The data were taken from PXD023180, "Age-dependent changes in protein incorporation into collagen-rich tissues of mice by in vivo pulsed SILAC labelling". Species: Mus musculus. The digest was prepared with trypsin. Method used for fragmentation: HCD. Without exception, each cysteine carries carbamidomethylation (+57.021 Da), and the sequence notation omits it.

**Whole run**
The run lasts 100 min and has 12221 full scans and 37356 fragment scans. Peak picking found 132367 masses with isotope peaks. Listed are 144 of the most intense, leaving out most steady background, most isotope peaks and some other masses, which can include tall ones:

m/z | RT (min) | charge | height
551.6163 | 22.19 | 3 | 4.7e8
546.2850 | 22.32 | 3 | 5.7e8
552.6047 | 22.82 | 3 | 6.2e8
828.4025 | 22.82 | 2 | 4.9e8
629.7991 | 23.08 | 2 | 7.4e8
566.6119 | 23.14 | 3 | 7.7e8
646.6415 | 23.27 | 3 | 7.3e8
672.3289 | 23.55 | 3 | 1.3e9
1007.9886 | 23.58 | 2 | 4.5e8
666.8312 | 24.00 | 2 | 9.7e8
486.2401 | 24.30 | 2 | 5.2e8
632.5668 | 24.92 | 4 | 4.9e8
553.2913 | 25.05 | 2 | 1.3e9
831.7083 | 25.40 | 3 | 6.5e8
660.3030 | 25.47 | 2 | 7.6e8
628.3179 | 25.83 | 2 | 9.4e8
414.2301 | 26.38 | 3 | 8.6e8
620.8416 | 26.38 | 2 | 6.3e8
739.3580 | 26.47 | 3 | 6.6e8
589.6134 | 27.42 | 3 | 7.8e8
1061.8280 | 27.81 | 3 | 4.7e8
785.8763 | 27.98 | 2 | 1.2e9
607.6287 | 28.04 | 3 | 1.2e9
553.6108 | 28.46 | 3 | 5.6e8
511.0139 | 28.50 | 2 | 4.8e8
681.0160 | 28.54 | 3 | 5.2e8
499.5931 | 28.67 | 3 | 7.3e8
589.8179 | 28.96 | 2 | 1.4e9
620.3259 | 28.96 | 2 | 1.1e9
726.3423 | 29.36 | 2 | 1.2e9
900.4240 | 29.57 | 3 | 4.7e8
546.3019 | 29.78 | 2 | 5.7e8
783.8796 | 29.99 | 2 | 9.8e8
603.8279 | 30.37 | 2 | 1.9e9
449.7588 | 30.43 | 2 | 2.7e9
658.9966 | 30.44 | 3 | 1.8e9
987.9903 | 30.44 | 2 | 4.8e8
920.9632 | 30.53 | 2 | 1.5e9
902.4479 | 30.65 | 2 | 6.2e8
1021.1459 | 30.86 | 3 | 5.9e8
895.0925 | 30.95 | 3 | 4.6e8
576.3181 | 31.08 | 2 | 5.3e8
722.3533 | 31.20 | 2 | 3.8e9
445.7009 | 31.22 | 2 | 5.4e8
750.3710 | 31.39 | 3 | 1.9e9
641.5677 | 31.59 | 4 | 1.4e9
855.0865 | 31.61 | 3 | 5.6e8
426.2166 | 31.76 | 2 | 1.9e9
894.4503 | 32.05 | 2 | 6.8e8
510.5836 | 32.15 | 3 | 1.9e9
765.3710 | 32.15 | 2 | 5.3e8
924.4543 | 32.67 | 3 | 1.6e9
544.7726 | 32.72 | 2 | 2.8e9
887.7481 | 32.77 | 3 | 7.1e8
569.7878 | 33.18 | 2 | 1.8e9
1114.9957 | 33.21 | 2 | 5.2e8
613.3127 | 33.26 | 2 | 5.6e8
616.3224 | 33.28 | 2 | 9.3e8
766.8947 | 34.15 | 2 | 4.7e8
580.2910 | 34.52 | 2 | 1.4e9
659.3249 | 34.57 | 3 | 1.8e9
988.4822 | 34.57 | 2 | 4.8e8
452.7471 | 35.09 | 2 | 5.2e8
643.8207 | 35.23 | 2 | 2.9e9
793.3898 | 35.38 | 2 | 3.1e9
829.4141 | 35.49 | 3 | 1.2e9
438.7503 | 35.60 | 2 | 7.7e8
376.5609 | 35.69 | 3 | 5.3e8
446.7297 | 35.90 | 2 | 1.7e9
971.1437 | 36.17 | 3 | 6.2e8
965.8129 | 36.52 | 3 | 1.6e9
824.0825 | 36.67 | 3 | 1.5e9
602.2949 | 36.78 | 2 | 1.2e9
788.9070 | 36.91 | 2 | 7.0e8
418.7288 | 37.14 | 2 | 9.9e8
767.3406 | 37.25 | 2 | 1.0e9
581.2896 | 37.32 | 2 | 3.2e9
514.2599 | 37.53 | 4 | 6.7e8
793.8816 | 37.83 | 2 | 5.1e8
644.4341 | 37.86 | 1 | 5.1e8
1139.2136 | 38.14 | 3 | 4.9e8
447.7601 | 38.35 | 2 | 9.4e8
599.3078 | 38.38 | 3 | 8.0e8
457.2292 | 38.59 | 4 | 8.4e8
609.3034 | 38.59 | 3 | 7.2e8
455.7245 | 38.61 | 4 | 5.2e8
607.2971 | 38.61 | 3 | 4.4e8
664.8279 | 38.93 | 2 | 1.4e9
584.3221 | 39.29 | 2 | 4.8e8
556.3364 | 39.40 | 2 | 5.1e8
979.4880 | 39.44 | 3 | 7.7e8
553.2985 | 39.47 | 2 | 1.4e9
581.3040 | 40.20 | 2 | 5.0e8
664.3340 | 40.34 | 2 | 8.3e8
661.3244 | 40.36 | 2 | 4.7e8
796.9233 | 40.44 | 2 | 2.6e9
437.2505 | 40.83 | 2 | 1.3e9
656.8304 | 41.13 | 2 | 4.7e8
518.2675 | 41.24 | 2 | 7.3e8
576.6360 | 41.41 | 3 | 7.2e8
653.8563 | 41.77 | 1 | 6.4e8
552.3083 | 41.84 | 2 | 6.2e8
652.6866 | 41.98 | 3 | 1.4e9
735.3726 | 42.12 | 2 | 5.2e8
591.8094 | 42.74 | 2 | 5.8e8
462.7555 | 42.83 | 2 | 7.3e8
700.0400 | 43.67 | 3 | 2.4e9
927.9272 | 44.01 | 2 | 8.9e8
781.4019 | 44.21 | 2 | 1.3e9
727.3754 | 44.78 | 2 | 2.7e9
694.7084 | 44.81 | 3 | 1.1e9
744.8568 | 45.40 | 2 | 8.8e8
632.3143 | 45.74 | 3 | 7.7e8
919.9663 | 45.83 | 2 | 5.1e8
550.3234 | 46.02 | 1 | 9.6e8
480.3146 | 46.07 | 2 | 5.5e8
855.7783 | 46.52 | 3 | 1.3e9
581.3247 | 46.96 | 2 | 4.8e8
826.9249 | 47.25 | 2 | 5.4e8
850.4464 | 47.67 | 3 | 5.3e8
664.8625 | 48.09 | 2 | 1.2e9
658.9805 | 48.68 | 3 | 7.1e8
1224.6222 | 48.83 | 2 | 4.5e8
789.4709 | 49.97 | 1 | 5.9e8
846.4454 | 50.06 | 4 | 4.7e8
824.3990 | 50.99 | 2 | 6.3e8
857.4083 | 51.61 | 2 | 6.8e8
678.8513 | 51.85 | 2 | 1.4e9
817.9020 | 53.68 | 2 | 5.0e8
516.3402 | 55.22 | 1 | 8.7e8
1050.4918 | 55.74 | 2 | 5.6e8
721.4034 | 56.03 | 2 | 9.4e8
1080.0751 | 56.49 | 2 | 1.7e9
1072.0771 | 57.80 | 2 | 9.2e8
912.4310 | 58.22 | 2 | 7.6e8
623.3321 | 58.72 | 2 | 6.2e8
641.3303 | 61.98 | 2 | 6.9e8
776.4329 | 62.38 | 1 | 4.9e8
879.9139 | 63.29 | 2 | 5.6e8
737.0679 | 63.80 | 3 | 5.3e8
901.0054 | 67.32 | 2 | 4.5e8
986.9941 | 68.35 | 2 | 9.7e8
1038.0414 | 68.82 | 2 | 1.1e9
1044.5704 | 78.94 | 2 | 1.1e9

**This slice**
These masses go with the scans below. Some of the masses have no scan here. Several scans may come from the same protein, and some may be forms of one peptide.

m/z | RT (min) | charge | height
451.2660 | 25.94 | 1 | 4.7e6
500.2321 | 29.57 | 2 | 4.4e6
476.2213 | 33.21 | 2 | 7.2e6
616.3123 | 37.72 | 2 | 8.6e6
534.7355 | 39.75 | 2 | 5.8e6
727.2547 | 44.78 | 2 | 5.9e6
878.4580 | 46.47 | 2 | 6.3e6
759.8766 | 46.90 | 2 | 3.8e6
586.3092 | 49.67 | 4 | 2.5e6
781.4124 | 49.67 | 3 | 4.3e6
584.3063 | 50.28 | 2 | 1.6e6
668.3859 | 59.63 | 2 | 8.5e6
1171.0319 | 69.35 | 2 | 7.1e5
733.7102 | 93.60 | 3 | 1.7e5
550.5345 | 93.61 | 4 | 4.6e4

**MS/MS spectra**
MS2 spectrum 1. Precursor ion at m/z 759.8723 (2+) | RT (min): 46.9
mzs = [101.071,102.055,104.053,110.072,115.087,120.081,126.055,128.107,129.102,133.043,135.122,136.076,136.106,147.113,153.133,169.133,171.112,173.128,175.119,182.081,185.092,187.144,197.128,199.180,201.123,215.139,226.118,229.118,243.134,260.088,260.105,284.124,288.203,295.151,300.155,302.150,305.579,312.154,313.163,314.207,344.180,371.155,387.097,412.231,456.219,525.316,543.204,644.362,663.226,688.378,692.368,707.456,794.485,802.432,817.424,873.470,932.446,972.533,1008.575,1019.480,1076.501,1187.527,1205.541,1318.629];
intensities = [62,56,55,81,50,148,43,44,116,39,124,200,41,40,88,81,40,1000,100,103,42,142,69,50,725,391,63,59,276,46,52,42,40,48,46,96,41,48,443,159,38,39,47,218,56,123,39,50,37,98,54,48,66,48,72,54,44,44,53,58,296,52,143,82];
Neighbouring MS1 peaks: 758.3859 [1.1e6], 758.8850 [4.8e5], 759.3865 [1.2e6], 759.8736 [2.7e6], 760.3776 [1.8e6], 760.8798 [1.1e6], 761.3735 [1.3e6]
Proposed sequence: SILEGSDEYLVCK[Label:13C(6)]
Probability correct: 90%
From: Immunoglobulin heavy constant mu (Ighm, P01872)
Annotated peaks:
102.055 → immonium E
133.043 → immonium C(cam)
135.122 → y1-H2O
136.076 → immonium Y
136.106 → y1-NH3
153.133 → y1
173.128 → a2
201.123 → b2
215.139 → internal-LE-CO
243.134 → internal-LE
260.088 → internal-GSD
260.105 → internal-VC
295.151 → y2-H2O
300.155 → internal-LEG
313.163 → y2
314.207 → b3
412.231 → y3
525.316 → y4
688.378 → y5
817.424 → y6
932.446 → y7
1019.480 → y8
1076.501 → y9
1187.527 → y10-H2O
1205.541 → y10
1318.629 → y11

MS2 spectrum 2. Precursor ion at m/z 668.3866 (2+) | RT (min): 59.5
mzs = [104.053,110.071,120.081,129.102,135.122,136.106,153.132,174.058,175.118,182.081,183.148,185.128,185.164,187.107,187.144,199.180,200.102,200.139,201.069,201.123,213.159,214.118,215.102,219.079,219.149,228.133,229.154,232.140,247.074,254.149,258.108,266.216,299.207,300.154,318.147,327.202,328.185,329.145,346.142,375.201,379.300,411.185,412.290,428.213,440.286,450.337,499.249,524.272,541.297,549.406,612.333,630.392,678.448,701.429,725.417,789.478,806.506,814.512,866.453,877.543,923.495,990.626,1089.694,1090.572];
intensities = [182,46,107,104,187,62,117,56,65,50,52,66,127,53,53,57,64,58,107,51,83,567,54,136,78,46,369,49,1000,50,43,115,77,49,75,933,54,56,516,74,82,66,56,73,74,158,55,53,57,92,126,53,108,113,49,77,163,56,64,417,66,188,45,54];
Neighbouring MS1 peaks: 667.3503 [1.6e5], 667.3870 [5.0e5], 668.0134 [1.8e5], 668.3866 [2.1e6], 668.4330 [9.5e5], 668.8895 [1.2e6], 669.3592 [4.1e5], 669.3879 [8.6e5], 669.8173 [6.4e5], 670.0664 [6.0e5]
Proposed sequence: MDVLAQEVALLK[Label:13C(6)]
Probability correct: 99%
From: Tetranectin (Clec3b, P43025)
Annotated peaks:
104.053 → immonium M
135.122 → y1-H2O
136.106 → y1-NH3
153.132 → y1
185.128 → internal-LA
185.164 → internal-VL-CO
187.107 → internal-DV-CO
200.102 → internal-AQ
213.159 → internal-VL
215.102 → internal-DV
219.079 → a2
247.074 → b2
258.108 → internal-QE
266.216 → y2
300.154 → internal-EVA
318.147 → a3
328.185 → internal-DVL
329.145 → internal-AQE
346.142 → b3
379.300 → y3
428.213 → internal-AQEV
450.337 → y4
549.406 → y5
678.448 → y6
789.478 → y7-NH3
806.506 → y7
877.543 → y8
990.626 → y9
1089.694 → y10

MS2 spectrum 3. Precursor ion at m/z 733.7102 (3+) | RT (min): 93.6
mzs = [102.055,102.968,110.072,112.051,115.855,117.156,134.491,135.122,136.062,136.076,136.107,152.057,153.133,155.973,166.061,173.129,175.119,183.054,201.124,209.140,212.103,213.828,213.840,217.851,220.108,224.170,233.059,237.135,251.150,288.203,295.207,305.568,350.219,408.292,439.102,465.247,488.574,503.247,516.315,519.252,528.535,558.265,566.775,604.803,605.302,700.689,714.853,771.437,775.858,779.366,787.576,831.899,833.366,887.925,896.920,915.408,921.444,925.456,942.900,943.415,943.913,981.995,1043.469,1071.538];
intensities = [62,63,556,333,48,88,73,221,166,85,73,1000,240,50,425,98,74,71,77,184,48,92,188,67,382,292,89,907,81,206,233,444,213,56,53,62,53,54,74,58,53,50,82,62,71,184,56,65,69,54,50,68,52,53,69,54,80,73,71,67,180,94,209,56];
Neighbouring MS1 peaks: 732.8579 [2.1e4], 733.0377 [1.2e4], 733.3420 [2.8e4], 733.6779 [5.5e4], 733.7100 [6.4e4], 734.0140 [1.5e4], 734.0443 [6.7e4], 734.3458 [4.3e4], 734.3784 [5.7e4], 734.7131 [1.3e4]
Proposed sequence: VHLDIQVGEHANDYAEIAAK[Label:13C(6)]
Probability correct: 99%
From: Transmembrane emp24 domain-containing protein 9 (Tmed9, Q99KF1)
Annotated peaks:
102.055 → immonium E
110.072 → immonium H
135.122 → y1-H2O
136.076 → immonium Y
136.107 → y1-NH3
153.133 → y1
209.140 → a2
224.170 → y2
237.135 → b2
295.207 → y3
350.219 → b3
408.292 → y4
465.247 → b4
604.803 → y11++
605.302 → y11++ isotope
700.689 → y19+++
714.853 → b13++
771.437 → y7
831.899 → b15++
925.456 → y17++
981.995 → y18++
1071.538 → y10

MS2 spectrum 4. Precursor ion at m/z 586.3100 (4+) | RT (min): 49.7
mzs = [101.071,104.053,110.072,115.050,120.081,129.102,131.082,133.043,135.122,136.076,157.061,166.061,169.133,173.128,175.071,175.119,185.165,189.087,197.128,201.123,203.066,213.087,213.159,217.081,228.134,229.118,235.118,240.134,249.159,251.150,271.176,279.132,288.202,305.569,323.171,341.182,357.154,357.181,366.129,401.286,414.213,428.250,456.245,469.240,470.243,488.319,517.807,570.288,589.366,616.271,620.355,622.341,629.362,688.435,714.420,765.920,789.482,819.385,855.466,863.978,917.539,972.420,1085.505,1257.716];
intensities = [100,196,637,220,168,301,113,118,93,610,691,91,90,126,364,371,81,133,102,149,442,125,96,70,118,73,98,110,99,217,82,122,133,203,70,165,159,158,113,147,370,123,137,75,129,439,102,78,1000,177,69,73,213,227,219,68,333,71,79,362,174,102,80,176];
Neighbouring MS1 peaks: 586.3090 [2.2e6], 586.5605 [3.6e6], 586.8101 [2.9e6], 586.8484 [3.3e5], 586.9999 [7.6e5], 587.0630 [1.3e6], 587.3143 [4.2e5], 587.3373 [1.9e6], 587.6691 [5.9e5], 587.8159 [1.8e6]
Proposed sequence: SDYIHPVCLPDKQTVTSLLR
Probability correct: 99%
From: Prothrombin (F2, P19221)
Annotated peaks:
101.071 → immonium Q
110.072 → immonium H
133.043 → immonium C(cam)
136.076 → immonium Y
169.133 → internal-PV-CO
173.128 → internal-TV-CO
175.071 → a2
175.119 → y1
189.087 → internal-TS
197.128 → internal-PV
201.123 → internal-TV
203.066 → b2
213.087 → internal-PD
235.118 → internal-HP
251.150 → internal-IH
271.176 → y2-NH3
288.202 → y2
341.182 → internal-PDK
366.129 → b3
401.286 → y3
414.213 → internal-YIH
469.240 → internal-PDKQ
470.243 → internal-PVCL
488.319 → y4
570.288 → internal-PDKQT
589.366 → y5
616.271 → b5
620.355 → y11-H2O++
629.362 → y11++
688.435 → y6
765.920 → y13++
789.482 → y7
819.385 → b14-NH3++
855.466 → y15-NH3++
863.978 → y15++
917.539 → y8
972.420 → b8
1085.505 → b9
1257.716 → y11

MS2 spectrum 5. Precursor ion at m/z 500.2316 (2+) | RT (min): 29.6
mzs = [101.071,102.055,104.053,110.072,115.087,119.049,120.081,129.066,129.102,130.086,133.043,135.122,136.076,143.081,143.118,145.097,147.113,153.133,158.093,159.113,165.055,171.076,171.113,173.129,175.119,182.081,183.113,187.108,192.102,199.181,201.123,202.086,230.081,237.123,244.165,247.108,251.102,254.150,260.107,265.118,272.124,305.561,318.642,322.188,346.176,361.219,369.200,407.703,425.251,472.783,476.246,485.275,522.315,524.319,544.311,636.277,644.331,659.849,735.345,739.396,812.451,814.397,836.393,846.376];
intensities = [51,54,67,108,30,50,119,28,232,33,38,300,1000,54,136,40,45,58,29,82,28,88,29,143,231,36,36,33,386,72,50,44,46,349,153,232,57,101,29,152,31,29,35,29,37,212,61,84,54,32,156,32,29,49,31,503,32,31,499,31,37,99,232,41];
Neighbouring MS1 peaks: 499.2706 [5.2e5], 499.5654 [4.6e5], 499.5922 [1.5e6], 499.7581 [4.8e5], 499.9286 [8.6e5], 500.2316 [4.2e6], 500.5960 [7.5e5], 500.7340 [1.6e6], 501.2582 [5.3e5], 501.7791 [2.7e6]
Proposed sequence: YTVCDSVR
Probability correct: 99%
From: Prothrombin (F2, P19221)
Annotated peaks:
133.043 → immonium C(cam)
136.076 → immonium Y
158.093 → y1-NH3
159.113 → internal-SV-CO
173.129 → internal-TV-CO
175.119 → y1
183.113 → internal-TV-H2O
187.108 → internal-SV
201.123 → internal-TV
237.123 → a2
247.108 → b2-H2O
260.107 → internal-VC
265.118 → b2
318.642 → y5++
346.176 → b3-H2O
361.219 → y3
476.246 → y4
636.277 → y5
735.345 → y6
836.393 → y7

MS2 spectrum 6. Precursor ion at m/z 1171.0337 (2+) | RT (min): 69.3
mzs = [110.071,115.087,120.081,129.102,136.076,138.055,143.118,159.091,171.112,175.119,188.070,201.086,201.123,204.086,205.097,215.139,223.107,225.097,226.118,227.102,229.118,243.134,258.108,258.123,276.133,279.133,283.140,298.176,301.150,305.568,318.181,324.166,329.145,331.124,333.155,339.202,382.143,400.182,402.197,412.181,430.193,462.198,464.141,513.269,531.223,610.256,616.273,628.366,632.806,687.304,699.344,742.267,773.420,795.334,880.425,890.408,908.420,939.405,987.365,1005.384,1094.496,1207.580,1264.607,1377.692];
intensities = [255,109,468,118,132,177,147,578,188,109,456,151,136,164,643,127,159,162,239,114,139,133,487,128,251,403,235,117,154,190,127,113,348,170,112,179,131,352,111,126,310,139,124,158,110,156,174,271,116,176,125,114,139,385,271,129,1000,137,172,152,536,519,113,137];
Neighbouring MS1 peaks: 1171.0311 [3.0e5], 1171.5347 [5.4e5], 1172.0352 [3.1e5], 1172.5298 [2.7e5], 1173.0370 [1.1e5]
Proposed sequence: HSVGNDANIWLGLNDMAAEGAW
Probability correct: 99%
From: Tetranectin (Clec3b, P43025)
Annotated peaks:
110.071 → immonium H
159.091 → immonium W
205.097 → y1
225.097 → b2
258.108 → internal-AEG
258.123 → y2-H2O
276.133 → y2
324.166 → b3
329.145 → internal-AAEG
333.155 → y3
400.182 → internal-GLND
462.198 → y4
610.256 → b6
632.806 → b12++
795.334 → b8
880.425 → a9
890.408 → b9-H2O
908.420 → b9
1094.496 → b10
1207.580 → b11
1264.607 → b12
1377.692 → b13

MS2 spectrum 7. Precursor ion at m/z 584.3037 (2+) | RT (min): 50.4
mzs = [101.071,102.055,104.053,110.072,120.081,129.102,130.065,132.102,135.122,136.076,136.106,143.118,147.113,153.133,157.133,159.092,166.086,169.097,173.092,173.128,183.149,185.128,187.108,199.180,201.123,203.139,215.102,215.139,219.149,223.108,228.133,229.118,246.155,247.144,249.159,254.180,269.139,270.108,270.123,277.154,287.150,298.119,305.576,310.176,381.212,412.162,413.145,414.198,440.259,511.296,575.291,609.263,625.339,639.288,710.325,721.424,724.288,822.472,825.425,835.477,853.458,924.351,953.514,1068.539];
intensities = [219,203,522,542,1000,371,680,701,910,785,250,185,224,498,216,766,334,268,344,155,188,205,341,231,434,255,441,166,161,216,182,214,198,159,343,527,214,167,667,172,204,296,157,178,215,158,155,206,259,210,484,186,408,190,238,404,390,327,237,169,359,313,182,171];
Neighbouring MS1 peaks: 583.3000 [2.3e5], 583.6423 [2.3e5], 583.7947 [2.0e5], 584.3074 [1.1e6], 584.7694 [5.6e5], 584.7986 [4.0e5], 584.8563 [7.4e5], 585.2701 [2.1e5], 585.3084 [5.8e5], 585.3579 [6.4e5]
Proposed sequence: VDMTGGLLAYK
Probability correct: 90%
From: Tetranectin (Clec3b, P43025)
Annotated peaks:
104.053 → immonium M
129.102 → y1-H2O
136.076 → immonium Y
147.113 → y1
187.108 → a2
215.102 → b2
228.133 → internal-GGL
310.176 → y2
381.212 → y3
721.424 → y7
822.472 → y8
953.514 → y9
1068.539 → y10

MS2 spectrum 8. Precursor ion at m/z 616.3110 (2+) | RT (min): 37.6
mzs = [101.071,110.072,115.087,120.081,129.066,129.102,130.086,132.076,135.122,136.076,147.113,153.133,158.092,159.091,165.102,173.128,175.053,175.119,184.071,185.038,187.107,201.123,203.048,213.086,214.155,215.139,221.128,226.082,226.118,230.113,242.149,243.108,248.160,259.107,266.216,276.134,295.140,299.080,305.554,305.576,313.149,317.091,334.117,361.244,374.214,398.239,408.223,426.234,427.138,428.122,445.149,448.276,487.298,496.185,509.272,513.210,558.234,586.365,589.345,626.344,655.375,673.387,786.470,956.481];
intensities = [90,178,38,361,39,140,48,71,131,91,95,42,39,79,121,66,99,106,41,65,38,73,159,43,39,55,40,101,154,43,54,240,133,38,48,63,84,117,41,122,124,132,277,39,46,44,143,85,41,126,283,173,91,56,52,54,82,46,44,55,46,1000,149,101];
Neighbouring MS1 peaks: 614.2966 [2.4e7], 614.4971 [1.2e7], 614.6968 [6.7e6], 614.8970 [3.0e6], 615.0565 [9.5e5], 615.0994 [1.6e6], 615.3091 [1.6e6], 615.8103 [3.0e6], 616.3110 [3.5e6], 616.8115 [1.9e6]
Proposed sequence: unidentified

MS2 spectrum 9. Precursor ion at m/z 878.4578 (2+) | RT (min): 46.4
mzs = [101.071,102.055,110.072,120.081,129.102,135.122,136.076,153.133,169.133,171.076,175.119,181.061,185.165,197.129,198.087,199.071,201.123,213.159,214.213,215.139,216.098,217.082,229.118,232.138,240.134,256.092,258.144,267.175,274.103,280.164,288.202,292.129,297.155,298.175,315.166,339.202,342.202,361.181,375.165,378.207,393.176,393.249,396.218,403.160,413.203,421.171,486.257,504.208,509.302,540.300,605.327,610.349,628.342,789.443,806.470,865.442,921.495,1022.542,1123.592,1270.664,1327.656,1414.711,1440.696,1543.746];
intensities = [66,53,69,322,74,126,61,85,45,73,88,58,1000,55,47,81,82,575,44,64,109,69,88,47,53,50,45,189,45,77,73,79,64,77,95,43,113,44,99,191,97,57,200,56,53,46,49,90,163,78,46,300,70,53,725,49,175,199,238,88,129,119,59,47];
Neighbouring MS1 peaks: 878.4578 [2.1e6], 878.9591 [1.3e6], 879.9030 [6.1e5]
Proposed sequence: LVESGFTTDPVTIENK[Label:13C(6)]
Probability correct: 99%
From: Immunoglobulin heavy constant mu (Ighm, P01872)
Annotated peaks:
102.055 → immonium E
120.081 → immonium F
135.122 → y1-H2O
153.133 → y1
169.133 → internal-PV-CO
185.165 → a2
197.129 → internal-PV
199.071 → internal-ES-H2O
201.123 → internal-VT
213.159 → b2
215.139 → internal-TI
217.082 → internal-ES
229.118 → internal-VE
256.092 → internal-ESG-H2O
267.175 → y2
274.103 → internal-ESG
280.164 → internal-PVT-H2O
292.129 → internal-SGF
298.175 → internal-PVT
342.202 → b3
378.207 → y3-H2O
393.176 → internal-SGFT
396.218 → y3
413.203 → internal-TDPV
421.171 → internal-ESGF
486.257 → b5
509.302 → y4
540.300 → internal-PVTIE
610.349 → y5
789.443 → y7-NH3
806.470 → y7
921.495 → y8
1022.542 → y9
1123.592 → y10
1270.664 → y11
1414.711 → y13
1543.746 → y14

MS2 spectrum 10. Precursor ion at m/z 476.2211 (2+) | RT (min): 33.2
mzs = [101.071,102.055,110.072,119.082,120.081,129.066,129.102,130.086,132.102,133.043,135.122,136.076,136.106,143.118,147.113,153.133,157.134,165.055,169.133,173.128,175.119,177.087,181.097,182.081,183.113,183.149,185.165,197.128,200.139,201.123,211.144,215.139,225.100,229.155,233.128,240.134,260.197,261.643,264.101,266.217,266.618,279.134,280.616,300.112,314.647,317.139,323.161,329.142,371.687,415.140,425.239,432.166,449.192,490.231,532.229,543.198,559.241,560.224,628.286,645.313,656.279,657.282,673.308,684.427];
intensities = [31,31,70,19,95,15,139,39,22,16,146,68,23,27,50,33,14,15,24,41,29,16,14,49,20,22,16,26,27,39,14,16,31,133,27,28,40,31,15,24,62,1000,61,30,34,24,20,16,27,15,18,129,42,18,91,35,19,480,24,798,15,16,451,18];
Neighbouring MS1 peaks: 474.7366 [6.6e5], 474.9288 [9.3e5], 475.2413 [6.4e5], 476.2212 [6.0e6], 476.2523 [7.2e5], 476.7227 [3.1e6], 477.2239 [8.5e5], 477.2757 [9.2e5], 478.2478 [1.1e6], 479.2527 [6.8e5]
Proposed sequence: CRDQLPY
Probability correct: 95%
From: Tetranectin (Clec3b, P43025)
Annotated peaks:
101.071 → immonium Q
133.043 → a1
136.076 → immonium Y
182.081 → y1
183.149 → internal-LP-CO
211.144 → internal-LP
279.134 → y2
280.616 → b4++
300.112 → b2-NH3
317.139 → b2
415.140 → b3-NH3
432.166 → b3
532.229 → a4
543.198 → b4-NH3
560.224 → b4
645.313 → a5
656.279 → b5-NH3
673.308 → b5

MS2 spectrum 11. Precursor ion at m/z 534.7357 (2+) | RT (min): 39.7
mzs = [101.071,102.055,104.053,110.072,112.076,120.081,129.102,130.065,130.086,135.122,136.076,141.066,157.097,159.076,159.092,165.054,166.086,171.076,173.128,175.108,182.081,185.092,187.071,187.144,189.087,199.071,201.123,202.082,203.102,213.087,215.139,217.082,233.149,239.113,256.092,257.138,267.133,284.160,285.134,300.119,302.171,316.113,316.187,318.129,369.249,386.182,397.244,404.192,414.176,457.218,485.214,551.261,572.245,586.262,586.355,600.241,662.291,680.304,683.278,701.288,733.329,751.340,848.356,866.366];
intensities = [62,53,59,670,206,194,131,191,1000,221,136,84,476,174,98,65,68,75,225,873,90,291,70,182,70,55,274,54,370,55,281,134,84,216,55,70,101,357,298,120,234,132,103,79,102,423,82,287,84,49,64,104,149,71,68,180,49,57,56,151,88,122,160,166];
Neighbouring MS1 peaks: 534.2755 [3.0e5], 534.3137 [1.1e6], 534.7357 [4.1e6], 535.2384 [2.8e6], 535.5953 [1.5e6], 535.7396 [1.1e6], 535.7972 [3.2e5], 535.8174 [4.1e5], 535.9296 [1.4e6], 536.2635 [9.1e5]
Proposed sequence: TTDAEFHTF
Probability correct: 99%
From: Prothrombin (F2, P19221)
Annotated peaks:
102.055 → immonium E
110.072 → immonium H
120.081 → immonium F
166.086 → y1
175.108 → a2
185.092 → b2-H2O
203.102 → b2
267.133 → y2
300.119 → b3-H2O
316.113 → internal-DAE
318.129 → b3
386.182 → y3-H2O
404.192 → y3
414.176 → internal-EFH
485.214 → internal-AEFH
551.261 → y4
662.291 → y5-H2O
680.304 → y5
733.329 → y6-H2O
751.340 → y6
848.356 → y7-H2O
866.366 → y7

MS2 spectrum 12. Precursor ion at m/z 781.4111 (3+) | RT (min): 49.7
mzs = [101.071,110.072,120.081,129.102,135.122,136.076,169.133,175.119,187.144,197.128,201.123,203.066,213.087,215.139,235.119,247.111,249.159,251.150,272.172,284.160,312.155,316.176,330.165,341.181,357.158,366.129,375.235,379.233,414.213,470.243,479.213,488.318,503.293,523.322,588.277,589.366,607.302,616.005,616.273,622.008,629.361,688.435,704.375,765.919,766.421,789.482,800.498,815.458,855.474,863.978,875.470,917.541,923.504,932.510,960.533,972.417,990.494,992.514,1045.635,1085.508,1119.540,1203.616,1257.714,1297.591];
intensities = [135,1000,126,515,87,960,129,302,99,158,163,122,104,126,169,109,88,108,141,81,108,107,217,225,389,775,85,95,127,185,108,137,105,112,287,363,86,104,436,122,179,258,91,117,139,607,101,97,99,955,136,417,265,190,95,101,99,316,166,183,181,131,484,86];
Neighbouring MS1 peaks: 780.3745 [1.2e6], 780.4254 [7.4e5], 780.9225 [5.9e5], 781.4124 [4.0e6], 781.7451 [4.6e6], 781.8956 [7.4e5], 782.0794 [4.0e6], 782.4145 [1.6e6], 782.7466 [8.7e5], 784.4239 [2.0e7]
The same neutral mass as scan 4, at another charge and at about the same time. Shared peaks include that scan's y5, y6, y7, y8, y11, y11++, y13++ and y15++.
Proposed sequence: SDYIHPVCLPDKQTVTSLLR
Probability correct: 99%
From: Prothrombin (F2, P19221)
Annotated peaks:
101.071 → immonium Q
110.072 → immonium H
136.076 → immonium Y
169.133 → internal-PV-CO
175.119 → y1
197.128 → internal-PV
201.123 → internal-TV
203.066 → b2
213.087 → internal-PD
235.119 → internal-HP
251.150 → internal-IH
341.181 → internal-PDK
357.158 → internal-PVC
366.129 → b3
414.213 → internal-YIH
470.243 → internal-PVCL
479.213 → b4
488.318 → y4
523.322 → y9++
588.277 → a5
589.366 → y5
616.273 → b5
629.361 → y11++
688.435 → y6
765.919 → y13++
766.421 → y13++ isotope
789.482 → y7
815.458 → y14++
863.978 → y15++
917.541 → y8
923.504 → y16-H2O++
932.510 → y16++
972.417 → b8
1045.635 → y9
1085.508 → b9
1257.714 → y11
1297.591 → b11

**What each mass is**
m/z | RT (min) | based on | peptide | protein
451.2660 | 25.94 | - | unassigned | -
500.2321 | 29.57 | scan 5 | YTVCDSVR | F2
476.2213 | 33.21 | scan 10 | CRDQLPY | Clec3b
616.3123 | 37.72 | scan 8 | unassigned | -
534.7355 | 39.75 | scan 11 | TTDAEFHTF | F2
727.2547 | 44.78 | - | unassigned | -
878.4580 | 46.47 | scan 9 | LVESGFTTDPVTIENK[Label:13C(6)] | Ighm
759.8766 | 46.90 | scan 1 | SILEGSDEYLVCK[Label:13C(6)] | Ighm
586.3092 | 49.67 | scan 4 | SDYIHPVCLPDKQTVTSLLR | F2
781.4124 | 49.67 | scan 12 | SDYIHPVCLPDKQTVTSLLR | F2
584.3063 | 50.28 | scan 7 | VDMTGGLLAYK | Clec3b
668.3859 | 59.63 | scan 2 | MDVLAQEVALLK[Label:13C(6)] | Clec3b
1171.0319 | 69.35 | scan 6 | HSVGNDANIWLGLNDMAAEGAW | Clec3b
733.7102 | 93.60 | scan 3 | VHLDIQVGEHANDYAEIAAK[Label:13C(6)] | Tmed9
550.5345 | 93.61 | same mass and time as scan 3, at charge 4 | VHLDIQVGEHANDYAEIAAK[Label:13C(6)] | Tmed9

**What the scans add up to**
- Scans 1 and 9: 2 peptides of Immunoglobulin heavy constant mu (Ighm, P01872). These scans cover residues 77-89 and 155-170 of its 454 residues.
- Scans 2, 6, 7 and 10: 4 peptides of Tetranectin (Clec3b, P43025). These scans cover residues 51-62, 123-155 and 189-195 of its 202 residues.
- Scans 4, 5, 11 and 12: 3 peptides of Prothrombin (F2, P19221). These scans cover residues 88-95, 312-320 and 472-491 of its 618 residues.